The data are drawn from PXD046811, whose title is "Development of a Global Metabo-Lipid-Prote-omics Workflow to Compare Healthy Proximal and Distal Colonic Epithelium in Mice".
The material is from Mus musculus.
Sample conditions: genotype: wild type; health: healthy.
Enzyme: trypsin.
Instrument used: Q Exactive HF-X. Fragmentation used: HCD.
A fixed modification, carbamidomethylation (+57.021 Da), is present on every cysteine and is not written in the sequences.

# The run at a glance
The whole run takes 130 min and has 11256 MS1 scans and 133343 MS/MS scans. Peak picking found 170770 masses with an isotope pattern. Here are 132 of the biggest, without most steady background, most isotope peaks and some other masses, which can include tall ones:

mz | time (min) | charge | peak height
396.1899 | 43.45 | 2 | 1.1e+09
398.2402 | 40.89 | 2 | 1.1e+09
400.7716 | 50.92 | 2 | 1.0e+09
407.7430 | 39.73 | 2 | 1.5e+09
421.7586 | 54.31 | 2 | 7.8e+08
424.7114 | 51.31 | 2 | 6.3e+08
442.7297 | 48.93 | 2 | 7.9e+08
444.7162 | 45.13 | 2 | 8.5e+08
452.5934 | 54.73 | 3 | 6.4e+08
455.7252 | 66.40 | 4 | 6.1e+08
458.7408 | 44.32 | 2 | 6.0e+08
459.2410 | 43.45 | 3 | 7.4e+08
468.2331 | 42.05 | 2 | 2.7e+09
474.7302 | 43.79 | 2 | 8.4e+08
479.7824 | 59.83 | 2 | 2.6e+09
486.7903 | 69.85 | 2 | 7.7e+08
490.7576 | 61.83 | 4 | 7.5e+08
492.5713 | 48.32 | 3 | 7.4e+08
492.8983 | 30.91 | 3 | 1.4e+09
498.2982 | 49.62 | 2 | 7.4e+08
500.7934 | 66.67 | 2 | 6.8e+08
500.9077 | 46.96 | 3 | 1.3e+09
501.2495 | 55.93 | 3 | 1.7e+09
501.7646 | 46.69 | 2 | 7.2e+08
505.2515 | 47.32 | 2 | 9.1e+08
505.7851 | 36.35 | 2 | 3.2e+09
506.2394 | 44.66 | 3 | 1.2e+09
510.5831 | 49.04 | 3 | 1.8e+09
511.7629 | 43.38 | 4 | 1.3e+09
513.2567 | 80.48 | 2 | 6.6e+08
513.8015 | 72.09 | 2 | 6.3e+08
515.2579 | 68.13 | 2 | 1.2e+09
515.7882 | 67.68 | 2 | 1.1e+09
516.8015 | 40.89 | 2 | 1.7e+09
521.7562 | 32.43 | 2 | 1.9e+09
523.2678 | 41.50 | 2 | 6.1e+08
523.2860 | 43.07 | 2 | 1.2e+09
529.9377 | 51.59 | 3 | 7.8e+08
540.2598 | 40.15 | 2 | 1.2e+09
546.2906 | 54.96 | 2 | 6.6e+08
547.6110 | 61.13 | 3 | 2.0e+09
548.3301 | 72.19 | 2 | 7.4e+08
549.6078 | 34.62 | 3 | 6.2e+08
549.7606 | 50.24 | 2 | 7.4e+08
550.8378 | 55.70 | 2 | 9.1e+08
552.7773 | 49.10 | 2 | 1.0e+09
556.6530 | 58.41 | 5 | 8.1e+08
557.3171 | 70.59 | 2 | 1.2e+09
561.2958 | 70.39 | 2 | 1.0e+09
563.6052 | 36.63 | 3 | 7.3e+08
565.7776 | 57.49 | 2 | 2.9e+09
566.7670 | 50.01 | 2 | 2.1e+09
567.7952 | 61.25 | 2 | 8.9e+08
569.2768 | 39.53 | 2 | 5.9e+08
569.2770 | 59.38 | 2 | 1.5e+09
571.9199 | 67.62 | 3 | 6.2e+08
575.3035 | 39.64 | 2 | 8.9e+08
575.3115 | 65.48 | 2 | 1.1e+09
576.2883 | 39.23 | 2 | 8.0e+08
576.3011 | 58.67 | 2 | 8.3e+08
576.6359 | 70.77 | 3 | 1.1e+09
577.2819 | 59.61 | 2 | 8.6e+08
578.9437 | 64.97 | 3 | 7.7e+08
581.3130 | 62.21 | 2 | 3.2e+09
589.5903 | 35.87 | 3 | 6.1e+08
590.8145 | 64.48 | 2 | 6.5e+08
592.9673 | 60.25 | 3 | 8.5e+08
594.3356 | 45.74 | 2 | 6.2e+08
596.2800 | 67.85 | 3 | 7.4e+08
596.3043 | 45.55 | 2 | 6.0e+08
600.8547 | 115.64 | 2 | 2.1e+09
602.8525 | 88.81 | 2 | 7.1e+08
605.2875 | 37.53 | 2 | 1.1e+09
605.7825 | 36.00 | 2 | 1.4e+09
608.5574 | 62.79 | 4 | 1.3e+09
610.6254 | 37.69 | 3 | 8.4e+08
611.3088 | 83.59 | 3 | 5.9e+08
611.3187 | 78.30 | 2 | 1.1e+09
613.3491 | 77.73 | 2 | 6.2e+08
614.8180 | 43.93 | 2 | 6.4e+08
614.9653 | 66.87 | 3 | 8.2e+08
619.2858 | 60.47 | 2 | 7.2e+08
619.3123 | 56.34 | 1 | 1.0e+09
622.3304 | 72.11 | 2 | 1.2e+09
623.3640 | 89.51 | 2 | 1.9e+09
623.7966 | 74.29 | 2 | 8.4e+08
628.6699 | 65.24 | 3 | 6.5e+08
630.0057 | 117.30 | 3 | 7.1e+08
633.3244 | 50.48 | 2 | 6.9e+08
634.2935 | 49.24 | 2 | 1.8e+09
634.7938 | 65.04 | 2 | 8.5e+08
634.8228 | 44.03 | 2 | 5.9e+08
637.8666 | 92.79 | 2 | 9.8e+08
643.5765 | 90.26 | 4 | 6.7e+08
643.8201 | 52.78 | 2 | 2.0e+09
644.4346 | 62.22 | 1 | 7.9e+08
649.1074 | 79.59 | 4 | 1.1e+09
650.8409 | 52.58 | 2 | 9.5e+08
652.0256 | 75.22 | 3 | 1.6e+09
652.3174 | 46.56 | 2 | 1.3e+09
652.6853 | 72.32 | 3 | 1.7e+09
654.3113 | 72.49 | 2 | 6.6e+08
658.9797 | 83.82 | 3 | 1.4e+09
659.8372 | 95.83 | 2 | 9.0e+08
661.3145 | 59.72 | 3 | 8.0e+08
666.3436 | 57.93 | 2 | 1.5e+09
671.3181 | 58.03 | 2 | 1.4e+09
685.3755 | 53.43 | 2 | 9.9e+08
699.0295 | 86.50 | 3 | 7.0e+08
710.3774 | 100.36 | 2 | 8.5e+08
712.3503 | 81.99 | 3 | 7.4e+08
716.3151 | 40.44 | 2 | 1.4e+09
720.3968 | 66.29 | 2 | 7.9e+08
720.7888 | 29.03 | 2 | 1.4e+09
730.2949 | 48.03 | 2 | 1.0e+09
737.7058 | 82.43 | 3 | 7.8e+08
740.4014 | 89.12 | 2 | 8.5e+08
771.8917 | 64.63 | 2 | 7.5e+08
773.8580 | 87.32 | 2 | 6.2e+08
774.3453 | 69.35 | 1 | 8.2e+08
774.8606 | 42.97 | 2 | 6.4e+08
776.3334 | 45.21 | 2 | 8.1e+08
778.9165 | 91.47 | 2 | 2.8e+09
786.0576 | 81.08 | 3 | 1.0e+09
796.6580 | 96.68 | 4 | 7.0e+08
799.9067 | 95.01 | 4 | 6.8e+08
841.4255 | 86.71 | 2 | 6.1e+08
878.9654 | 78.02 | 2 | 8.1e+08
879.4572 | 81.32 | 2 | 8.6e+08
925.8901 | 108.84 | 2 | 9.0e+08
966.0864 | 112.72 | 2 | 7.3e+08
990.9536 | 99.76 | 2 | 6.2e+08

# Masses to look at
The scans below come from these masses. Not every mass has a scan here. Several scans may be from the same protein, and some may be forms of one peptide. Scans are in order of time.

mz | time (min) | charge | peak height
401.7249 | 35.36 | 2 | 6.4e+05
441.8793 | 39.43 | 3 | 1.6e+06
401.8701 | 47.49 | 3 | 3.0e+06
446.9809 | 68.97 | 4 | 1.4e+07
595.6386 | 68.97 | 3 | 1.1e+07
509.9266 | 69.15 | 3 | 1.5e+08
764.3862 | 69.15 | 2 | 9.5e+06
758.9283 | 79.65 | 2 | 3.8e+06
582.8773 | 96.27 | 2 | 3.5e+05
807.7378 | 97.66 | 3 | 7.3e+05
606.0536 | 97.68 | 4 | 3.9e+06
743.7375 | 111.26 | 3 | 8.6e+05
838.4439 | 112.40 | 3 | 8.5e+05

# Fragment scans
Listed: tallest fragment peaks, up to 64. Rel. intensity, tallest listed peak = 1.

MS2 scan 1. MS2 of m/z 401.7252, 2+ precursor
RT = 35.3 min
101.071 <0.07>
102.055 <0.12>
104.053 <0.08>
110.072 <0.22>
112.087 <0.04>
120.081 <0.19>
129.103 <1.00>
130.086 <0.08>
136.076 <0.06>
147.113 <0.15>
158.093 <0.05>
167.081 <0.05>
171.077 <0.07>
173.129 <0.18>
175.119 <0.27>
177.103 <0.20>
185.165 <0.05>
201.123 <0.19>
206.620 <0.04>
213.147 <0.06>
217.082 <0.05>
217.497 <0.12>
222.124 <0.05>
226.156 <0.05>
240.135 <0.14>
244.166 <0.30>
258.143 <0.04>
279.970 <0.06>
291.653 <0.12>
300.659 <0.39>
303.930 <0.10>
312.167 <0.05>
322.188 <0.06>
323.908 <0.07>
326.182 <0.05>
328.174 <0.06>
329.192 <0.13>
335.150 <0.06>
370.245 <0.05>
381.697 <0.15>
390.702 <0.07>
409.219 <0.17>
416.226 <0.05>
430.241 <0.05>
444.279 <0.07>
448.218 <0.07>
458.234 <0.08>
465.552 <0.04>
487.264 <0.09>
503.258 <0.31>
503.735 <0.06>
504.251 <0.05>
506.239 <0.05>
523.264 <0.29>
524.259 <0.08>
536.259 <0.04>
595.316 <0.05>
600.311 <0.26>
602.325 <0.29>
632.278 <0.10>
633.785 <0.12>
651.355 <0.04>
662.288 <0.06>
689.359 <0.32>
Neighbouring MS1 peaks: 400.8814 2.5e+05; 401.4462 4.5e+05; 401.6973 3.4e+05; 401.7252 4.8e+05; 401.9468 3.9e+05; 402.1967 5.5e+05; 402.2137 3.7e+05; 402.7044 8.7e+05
Peak annotations:
175.119 y1+ +R
329.192 y3+ +PG
416.226 y4+ +S
503.258 y5+ +S
602.325 y6+ +V
689.359 y7+ +S
201.123 b2+ +IS
158.093 y1-NH3+
312.167 y3-NH3+
173.129 a2+
112.087 Imm-R-NH3
Call: ISVSSPGR (prob. 99%)

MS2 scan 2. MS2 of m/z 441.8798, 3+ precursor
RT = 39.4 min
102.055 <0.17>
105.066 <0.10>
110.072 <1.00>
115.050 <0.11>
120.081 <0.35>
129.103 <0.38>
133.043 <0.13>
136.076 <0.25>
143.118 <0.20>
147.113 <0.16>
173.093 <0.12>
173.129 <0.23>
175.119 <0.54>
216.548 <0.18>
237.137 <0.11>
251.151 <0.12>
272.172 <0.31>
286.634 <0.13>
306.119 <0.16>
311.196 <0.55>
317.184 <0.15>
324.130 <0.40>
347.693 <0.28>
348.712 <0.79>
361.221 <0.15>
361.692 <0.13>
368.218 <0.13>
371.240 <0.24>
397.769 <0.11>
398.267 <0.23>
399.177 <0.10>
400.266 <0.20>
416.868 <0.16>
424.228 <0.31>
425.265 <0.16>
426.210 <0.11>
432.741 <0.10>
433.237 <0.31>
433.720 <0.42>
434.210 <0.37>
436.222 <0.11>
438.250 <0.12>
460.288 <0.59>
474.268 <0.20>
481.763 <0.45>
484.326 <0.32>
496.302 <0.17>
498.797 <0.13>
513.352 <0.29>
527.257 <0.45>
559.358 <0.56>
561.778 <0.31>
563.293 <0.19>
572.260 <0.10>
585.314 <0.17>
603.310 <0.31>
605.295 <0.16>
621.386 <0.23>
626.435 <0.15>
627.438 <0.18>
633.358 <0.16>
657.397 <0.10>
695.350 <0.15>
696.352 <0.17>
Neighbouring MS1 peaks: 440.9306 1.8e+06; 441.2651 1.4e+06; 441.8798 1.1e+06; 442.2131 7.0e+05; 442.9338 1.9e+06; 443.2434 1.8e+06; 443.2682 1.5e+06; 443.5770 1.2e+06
Peak annotations:
175.119 y1+ +R
425.265 y3+ +LH
496.302 y4+ +A
633.358 y5+ +H
317.184 y5++
438.250 y7++ +LE
481.763 y8++ +S
561.778 y9++ +C
605.295 y10++ +S
115.050 b2+ +GG
102.055 Imm-E
110.072 Imm-H
133.043 Imm-C(cam)
Call: GGSCSLEHALHR (prob. 99%)
Probable co-eluting peptide: RPGTDPALLKPR, charge 3, m/z 440.93; its peaks: y2+ 272.172, y3+ 400.266, y4+ 513.352, b5+ 527.257, y5+ 626.435, b7+ 695.350

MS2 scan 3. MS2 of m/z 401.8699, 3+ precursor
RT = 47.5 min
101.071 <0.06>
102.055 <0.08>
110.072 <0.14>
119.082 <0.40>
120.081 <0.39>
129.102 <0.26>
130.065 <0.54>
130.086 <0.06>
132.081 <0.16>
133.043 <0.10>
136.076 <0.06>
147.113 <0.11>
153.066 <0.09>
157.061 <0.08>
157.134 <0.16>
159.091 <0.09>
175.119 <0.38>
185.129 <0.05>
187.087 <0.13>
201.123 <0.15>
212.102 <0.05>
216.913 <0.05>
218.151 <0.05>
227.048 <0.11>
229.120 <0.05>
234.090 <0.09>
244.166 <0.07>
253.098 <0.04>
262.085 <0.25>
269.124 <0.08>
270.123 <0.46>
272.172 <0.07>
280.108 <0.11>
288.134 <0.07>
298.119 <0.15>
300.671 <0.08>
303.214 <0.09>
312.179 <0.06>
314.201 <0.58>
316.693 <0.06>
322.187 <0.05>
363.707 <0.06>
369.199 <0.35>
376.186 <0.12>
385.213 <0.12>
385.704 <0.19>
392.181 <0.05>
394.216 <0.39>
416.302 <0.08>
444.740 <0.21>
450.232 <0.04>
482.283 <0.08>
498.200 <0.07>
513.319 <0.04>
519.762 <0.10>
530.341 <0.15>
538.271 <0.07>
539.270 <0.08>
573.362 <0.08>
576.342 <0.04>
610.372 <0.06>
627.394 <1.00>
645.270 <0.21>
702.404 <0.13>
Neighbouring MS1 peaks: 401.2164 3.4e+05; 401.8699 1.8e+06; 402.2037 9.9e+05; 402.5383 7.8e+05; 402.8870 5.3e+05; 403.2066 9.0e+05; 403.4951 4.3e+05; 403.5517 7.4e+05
Peak annotations:
175.119 y1+ +R
303.214 y2+ +K
416.302 y3+ +L
530.341 y4+ +N
627.394 y5+ +P
314.201 y5++
394.216 y6++ +C
444.740 y7++ +T
513.319 y4-NH3+
610.372 y5-NH3+
385.704 y6-NH3++
298.119 b2-H2O+
102.055 a1+
288.134 a2+
133.043 Imm-C(cam)
159.091 Imm-W
Call: EWTCPNLKR (prob. 99%)

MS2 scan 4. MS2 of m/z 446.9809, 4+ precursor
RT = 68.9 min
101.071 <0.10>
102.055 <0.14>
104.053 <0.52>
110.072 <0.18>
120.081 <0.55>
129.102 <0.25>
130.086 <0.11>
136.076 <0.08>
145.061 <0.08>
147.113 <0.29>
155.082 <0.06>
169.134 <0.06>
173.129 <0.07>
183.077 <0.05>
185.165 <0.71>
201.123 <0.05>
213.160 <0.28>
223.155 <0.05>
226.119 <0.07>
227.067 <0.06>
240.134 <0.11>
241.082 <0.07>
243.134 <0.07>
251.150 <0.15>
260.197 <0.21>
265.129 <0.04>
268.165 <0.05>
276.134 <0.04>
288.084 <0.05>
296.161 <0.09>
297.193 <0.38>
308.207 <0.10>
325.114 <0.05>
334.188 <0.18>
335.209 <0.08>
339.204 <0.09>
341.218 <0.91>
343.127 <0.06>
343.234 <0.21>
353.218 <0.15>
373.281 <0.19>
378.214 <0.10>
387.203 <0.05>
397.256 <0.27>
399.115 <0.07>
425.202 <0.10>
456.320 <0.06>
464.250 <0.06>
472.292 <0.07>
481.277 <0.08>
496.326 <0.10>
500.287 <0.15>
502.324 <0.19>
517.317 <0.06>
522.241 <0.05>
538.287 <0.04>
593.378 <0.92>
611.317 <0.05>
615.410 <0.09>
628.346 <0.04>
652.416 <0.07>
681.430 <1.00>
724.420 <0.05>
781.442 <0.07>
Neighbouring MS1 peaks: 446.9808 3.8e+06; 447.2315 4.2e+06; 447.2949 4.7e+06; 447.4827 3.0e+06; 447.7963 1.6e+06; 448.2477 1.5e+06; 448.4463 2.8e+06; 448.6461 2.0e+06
Peak annotations:
147.113 y1+ +K
260.197 y2+ +L
397.256 y3+ +H
496.326 y4+ +V
593.378 y5+ +P
297.193 y5++
724.420 y6+ +M
781.442 y7+ +G
517.317 b4+
129.102 y1-H2O+
130.086 y1-NH3+
240.134 b2-NH3+
120.081 b2-H2O++
353.218 b3-NH3+
500.287 b4-NH3+
628.346 b5-NH3+
522.241 b9-H2O++
101.071 a1+
223.155 HL-CO internal
251.150 HL internal
276.134 FQ internal
288.084 DN[Deamidated]G internal
334.188 PVH internal
102.055 Imm-E
104.053 Imm-M
110.072 Imm-H
Call: QKLFQEDN[Deamidated]GMPVHLK (prob. 85%); alternatively Q[Deamidated]KLFQEDNGMPVHLK (prob. 5%)

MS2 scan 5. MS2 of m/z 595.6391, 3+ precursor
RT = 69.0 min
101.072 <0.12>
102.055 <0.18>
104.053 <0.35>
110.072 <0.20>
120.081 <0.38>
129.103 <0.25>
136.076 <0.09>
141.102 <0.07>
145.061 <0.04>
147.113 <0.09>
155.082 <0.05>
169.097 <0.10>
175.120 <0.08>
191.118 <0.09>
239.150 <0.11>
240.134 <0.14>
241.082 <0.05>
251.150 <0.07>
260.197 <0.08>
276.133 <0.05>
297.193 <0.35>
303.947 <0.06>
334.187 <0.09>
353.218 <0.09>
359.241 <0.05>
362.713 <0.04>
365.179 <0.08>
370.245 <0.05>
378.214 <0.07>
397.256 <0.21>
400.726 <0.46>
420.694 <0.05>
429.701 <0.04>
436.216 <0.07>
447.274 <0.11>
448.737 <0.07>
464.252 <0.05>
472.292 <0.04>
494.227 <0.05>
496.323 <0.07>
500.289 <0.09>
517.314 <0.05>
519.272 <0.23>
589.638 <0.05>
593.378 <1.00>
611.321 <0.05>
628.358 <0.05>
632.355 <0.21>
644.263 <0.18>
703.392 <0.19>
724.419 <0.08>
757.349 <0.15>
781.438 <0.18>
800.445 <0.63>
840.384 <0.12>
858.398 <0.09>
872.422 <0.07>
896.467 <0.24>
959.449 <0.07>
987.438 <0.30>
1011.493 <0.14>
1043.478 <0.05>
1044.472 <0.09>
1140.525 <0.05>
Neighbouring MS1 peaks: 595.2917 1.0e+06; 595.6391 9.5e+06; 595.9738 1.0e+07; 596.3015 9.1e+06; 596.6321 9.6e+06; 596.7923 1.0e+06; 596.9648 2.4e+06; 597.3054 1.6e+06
The same neutral mass as scan 4, in a different charge state and at about the same time. Recurring here: that scan's y1+, y2+, y3+, y4+, y5+, y5++, y6+ and y7+.
Peak annotations:
147.113 y1+ +K
260.197 y2+ +L
397.256 y3+ +H
496.323 y4+ +V
593.378 y5+ +P
297.193 y5++
724.419 y6+ +M
362.713 y6++
781.438 y7+ +G
896.467 y8+ +N[Deamidated]
448.737 y8++
1011.493 y9+ +D
370.245 b3+ +QKL
517.314 b4+ +F
129.103 y1-H2O+
239.150 b2-H2O+
240.134 b2-NH3+
120.081 b2-H2O++
353.218 b3-NH3+
500.289 b4-NH3+
872.422 b7-NH3+
436.216 b7-H2O++
987.438 b8-NH3+
494.227 b8-NH3++
1043.478 b9-H2O+
1044.472 b9-NH3+
101.072 a1+
589.638 parent-H2O+++
251.150 HL internal
276.133 FQ internal
334.187 PVH internal
447.274 PVHL internal
102.055 Imm-E
104.053 Imm-M
110.072 Imm-H
Call: QKLFQEDN[Deamidated]GMPVHLK (prob. 99%)

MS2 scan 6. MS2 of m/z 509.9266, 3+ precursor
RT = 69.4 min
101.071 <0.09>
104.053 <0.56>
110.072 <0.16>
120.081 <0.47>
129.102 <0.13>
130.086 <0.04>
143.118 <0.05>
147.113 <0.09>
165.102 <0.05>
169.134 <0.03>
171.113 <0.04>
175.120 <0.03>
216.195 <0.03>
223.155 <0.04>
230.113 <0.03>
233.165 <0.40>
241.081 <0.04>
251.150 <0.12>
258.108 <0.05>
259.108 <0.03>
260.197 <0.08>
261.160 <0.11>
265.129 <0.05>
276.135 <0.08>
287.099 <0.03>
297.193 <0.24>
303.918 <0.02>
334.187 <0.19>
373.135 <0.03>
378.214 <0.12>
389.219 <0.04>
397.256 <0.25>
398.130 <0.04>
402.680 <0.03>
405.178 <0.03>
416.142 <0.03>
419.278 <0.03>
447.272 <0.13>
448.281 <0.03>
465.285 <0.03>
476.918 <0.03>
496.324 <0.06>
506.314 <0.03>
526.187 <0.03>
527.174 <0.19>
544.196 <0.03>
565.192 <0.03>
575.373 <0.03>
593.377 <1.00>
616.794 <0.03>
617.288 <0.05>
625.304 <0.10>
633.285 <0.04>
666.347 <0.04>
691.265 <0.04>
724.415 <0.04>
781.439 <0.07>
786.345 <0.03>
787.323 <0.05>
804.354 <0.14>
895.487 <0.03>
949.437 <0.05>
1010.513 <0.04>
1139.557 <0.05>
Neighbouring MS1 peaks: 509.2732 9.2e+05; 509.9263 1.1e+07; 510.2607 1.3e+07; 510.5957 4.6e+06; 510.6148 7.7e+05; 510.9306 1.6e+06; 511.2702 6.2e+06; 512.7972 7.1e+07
Against scan 4, this peptide measures about 257.14 Da lighter. The peaks in common include that scan's y1+, y2+, y3+, y4+, y5+, y5++, y6+ and y7+.
Peak annotations:
147.113 y1+ +K
260.197 y2+ +L
397.256 y3+ +H
496.324 y4+ +V
593.377 y5+ +P
297.193 y5++
724.415 y6+ +M
781.439 y7+ +G
895.487 y8+ +N
1010.513 y9+ +D
1139.557 y10+ +E
261.160 b2+ +LF
389.219 b3+ +Q
633.285 b5+ +ED
804.354 b7+ +NG
129.102 y1-H2O+
130.086 y1-NH3+
625.304 y11-H2O++
786.345 b7-H2O+
787.323 b7-NH3+
233.165 a2+
223.155 HL-CO internal
230.113 QE-CO internal
251.150 HL internal
258.108 QE internal
276.135 FQ internal
287.099 DNG internal
334.187 PVH internal
373.135 QED internal
405.178 FQE internal
416.142 EDNG internal
447.272 PVHL internal
101.071 Imm-Q
104.053 Imm-M
110.072 Imm-H
120.081 Imm-F
Call: LFQEDNGMPVHLK (prob. 99%)

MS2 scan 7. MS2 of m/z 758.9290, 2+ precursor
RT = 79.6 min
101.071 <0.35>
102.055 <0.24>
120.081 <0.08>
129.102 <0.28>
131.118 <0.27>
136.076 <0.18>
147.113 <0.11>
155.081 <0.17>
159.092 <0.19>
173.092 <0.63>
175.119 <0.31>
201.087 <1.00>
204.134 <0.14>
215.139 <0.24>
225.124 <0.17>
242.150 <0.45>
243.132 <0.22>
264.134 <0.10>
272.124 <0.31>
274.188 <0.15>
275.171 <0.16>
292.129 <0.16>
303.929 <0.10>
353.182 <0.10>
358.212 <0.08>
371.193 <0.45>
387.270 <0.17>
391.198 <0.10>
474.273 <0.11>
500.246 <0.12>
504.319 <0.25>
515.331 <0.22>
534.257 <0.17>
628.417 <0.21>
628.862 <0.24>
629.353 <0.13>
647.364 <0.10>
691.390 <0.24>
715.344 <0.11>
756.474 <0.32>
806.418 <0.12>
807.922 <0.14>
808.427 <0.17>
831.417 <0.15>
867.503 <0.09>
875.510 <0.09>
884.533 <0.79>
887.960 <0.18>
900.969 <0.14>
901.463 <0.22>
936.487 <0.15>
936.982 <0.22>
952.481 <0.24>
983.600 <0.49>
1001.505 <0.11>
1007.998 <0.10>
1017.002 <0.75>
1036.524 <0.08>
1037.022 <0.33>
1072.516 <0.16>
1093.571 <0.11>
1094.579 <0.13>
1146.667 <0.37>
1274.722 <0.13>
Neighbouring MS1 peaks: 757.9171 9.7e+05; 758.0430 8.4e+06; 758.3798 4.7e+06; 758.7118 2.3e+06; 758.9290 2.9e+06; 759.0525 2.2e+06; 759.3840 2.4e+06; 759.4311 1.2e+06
Peak annotations:
175.119 y1+ +R
274.188 y2+ +V
387.270 y3+ +I
515.331 y4+ +Q
628.417 y5+ +L
756.474 y6+ +Q
884.533 y7+ +Q
983.600 y8+ +V
1146.667 y9+ +Y
1274.722 y10+ +Q
243.132 b2+ +LE
371.193 b3+ +Q
534.257 b4+ +Y
867.503 y7-NH3+
629.353 y10-NH3++
225.124 b2-H2O+
353.182 b3-H2O+
215.139 a2+
391.198 QYV internal
101.071 Imm-Q
102.055 Imm-E
136.076 Imm-Y
Call: LEQYVQQLQIVR (prob. 99%)

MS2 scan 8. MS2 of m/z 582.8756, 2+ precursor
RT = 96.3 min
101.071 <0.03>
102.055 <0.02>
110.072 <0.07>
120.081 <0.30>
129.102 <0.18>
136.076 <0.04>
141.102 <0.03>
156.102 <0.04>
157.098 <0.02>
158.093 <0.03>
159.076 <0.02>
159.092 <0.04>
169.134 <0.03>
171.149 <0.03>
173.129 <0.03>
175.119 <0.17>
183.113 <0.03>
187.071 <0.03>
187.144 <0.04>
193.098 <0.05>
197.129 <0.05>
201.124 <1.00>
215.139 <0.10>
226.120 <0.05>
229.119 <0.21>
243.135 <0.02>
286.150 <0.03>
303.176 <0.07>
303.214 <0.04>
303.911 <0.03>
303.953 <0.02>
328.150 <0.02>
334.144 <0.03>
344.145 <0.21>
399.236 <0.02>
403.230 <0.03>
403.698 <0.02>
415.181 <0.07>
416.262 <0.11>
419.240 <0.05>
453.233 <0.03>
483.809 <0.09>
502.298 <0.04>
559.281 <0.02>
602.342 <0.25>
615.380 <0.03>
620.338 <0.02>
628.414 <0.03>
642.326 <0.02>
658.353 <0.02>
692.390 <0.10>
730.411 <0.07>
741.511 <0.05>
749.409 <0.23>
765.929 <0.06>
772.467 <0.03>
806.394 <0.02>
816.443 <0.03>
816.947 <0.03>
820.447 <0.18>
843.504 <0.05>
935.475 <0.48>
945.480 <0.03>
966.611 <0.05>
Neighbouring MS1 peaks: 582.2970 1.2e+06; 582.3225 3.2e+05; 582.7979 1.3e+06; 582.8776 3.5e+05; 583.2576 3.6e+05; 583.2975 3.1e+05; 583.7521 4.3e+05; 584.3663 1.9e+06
Peak annotations:
175.119 y1+ +R
628.414 y5+
966.611 y8+ +PQL
483.809 y8++
158.093 y1-NH3+
171.149 a2+
101.071 Imm-Q
Call: VVPQLVQILR (prob. 80%); alternatively VVPQLVIQLR (prob. 5%)
Probable co-eluting peptide: DIDAFWLQR, charge 2, m/z 582.30; its peaks: b2+ 229.119, y2+ 303.176, b3+ 344.145, b4+ 415.181, y3+ 416.262, y4+ 602.342, y5+ 749.409, y6+ 820.447, y7+ 935.475

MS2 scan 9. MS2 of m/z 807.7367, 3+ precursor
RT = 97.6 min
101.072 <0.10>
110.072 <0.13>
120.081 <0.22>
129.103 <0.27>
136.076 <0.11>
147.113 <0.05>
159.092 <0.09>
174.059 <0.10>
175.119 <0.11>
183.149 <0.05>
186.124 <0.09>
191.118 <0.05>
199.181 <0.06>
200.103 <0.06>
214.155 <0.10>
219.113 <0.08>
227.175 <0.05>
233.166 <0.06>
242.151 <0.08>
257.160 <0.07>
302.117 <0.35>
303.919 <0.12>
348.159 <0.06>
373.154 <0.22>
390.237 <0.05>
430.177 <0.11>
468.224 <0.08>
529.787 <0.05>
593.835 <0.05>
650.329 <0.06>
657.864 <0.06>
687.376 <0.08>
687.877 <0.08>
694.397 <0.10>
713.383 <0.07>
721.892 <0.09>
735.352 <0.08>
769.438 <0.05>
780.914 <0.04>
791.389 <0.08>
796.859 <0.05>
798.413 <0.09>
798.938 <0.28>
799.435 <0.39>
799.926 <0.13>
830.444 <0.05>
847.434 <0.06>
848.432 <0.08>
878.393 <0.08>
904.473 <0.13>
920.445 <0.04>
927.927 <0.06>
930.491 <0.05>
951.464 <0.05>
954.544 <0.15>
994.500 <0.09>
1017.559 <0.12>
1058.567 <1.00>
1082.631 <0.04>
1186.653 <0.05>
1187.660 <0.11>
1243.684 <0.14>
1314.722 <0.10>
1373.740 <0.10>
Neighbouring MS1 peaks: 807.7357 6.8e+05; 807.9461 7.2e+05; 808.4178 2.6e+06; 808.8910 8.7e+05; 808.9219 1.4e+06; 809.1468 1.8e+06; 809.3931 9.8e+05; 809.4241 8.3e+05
Peak annotations:
147.113 y1+ +K
847.434 y7+
994.500 y8+ +F
650.329 y11++ +PAH
227.175 b2+ +LL
390.237 b3+ +Y
129.103 y1-H2O+
199.181 a2+
101.072 Imm-Q
110.072 Imm-H
120.081 Imm-F
136.076 Imm-Y
Call: LLYMHMLGYPAHFGQLECLK (prob. 90%)
Probable co-eluting peptide: QLWGLLIEETEKR, charge 2, m/z 807.95; its peaks: y1+ 175.119, b2+ 242.151, y6+ 791.389, y7+ 904.473, y8+ 1017.559, y10+ 1187.660, y11+ 1373.740

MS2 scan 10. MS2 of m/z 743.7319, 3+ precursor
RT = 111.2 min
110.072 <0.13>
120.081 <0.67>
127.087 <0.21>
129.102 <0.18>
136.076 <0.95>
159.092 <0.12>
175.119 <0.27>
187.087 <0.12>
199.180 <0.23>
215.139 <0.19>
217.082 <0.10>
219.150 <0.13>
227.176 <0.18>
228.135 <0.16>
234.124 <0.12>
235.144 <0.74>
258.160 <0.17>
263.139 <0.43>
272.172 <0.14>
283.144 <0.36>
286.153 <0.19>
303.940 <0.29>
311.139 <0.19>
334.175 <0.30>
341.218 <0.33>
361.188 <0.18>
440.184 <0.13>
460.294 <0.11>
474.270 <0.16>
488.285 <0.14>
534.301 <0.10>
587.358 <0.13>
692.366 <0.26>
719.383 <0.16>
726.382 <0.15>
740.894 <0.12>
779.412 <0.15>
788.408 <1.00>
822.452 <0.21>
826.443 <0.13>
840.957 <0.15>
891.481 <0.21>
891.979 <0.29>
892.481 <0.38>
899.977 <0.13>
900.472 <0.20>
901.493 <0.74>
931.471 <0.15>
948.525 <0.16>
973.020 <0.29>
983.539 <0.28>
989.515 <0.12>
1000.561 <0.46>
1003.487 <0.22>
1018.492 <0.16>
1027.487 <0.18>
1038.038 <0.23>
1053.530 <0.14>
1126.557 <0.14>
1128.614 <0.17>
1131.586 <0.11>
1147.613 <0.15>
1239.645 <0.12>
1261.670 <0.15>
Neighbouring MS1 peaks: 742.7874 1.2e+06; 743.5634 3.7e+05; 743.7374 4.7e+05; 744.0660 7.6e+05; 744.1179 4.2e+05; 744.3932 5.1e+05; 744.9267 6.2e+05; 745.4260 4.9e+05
Peak annotations:
175.119 y1+ +R
1027.487 y9+
1126.557 y10+ +V
1239.645 y11+ +L
740.894 y13++ +LQ
840.957 y15++ +SL
891.481 y16++ +T
983.539 y18++ +AL
263.139 b2+ +YV
334.175 b3+ +A
286.153 y2-NH3+
826.443 b15-NH3++
235.144 a2+
341.218 QLV internal
110.072 Imm-H
136.076 Imm-Y
891.979 y16++ iso1
892.481 y16++ iso2
Call: YVALTSLLQLVQSDHSAVQR selected as M+1 (prob. 70%)

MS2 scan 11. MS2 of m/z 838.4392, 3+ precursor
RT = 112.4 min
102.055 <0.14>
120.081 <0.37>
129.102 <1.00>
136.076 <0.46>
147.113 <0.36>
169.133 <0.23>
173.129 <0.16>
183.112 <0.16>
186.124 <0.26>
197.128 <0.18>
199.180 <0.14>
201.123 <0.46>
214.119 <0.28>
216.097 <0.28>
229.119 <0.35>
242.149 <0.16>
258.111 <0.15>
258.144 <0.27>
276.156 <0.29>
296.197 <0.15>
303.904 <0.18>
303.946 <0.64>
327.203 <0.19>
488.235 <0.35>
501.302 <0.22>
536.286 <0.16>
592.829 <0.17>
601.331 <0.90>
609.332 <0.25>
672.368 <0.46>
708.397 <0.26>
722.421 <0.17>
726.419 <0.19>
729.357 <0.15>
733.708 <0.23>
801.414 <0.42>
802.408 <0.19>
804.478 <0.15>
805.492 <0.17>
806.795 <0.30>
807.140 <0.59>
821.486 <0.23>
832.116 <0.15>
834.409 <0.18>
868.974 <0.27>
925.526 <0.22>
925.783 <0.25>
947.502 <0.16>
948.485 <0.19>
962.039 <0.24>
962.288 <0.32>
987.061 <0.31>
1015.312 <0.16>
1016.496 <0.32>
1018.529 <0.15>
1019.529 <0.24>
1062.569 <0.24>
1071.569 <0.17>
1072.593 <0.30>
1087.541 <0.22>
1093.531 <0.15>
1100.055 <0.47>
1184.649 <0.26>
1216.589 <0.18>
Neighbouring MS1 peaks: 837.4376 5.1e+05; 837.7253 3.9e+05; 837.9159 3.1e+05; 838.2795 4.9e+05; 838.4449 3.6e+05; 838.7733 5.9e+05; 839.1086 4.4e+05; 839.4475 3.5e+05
Peak annotations:
601.331 y5+
672.368 y6+ +A
801.414 y7+ +E
1016.496 y9+ +SQ
1087.541 y10+ +A
1216.589 y11+ +E
216.097 b2+ +SQ
1071.569 b10+
536.286 b10++
1184.649 b11+ +L
592.829 b11++
1019.529 y18-NH3++
1062.569 y19-H2O++
948.485 b18-NH3++
102.055 Imm-E
Call: SQGVSKLEELLLEASQEAPRDTL (prob. 90%)

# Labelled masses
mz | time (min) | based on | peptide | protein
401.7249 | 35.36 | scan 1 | ISVSSPGR | Ppp1r37
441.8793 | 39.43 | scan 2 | GGSCSLEHALHR | Ppp1r37
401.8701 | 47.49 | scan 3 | EWTCPNLKR | FAM120A
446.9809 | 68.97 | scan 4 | QKLFQEDN[Deamidated]GMPVHLK (site uncertain) | Cox7a2
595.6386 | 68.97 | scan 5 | QKLFQEDN[Deamidated]GMPVHLK | Cox7a2
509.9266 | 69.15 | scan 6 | LFQEDNGMPVHLK | Cox7a2
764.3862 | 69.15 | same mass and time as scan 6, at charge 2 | LFQEDNGMPVHLK | Cox7a2
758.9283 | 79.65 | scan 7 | LEQYVQQLQIVR | Galnt6
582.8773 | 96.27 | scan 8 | VVPQLVQILR (uncertain) | Ap1g2, if the peptide is right
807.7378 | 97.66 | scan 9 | LLYMHMLGYPAHFGQLECLK | Ap1g1
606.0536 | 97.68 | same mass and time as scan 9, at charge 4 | LLYMHMLGYPAHFGQLECLK | Ap1g1
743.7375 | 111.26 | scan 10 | YVALTSLLQLVQSDHSAVQR selected as M+1 (uncertain) | Ap1g2, if the peptide is right
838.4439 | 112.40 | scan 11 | SQGVSKLEELLLEASQEAPRDTL | Ppp1r37

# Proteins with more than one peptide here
- Scans 1, 2 and 11: 3 peptides of Protein phosphatase 1 regulatory subunit 37 (Ppp1r37, Q8BKR5). These scans cover residues 579-586 and 678-712 of its 712 residues.
- Scans 4, 5 and 6: 2 peptides of Cytochrome c oxidase subunit 7A2, mitochondrial (Cox7a2, P48771). These scans cover residues 32-46 of its 83 residues.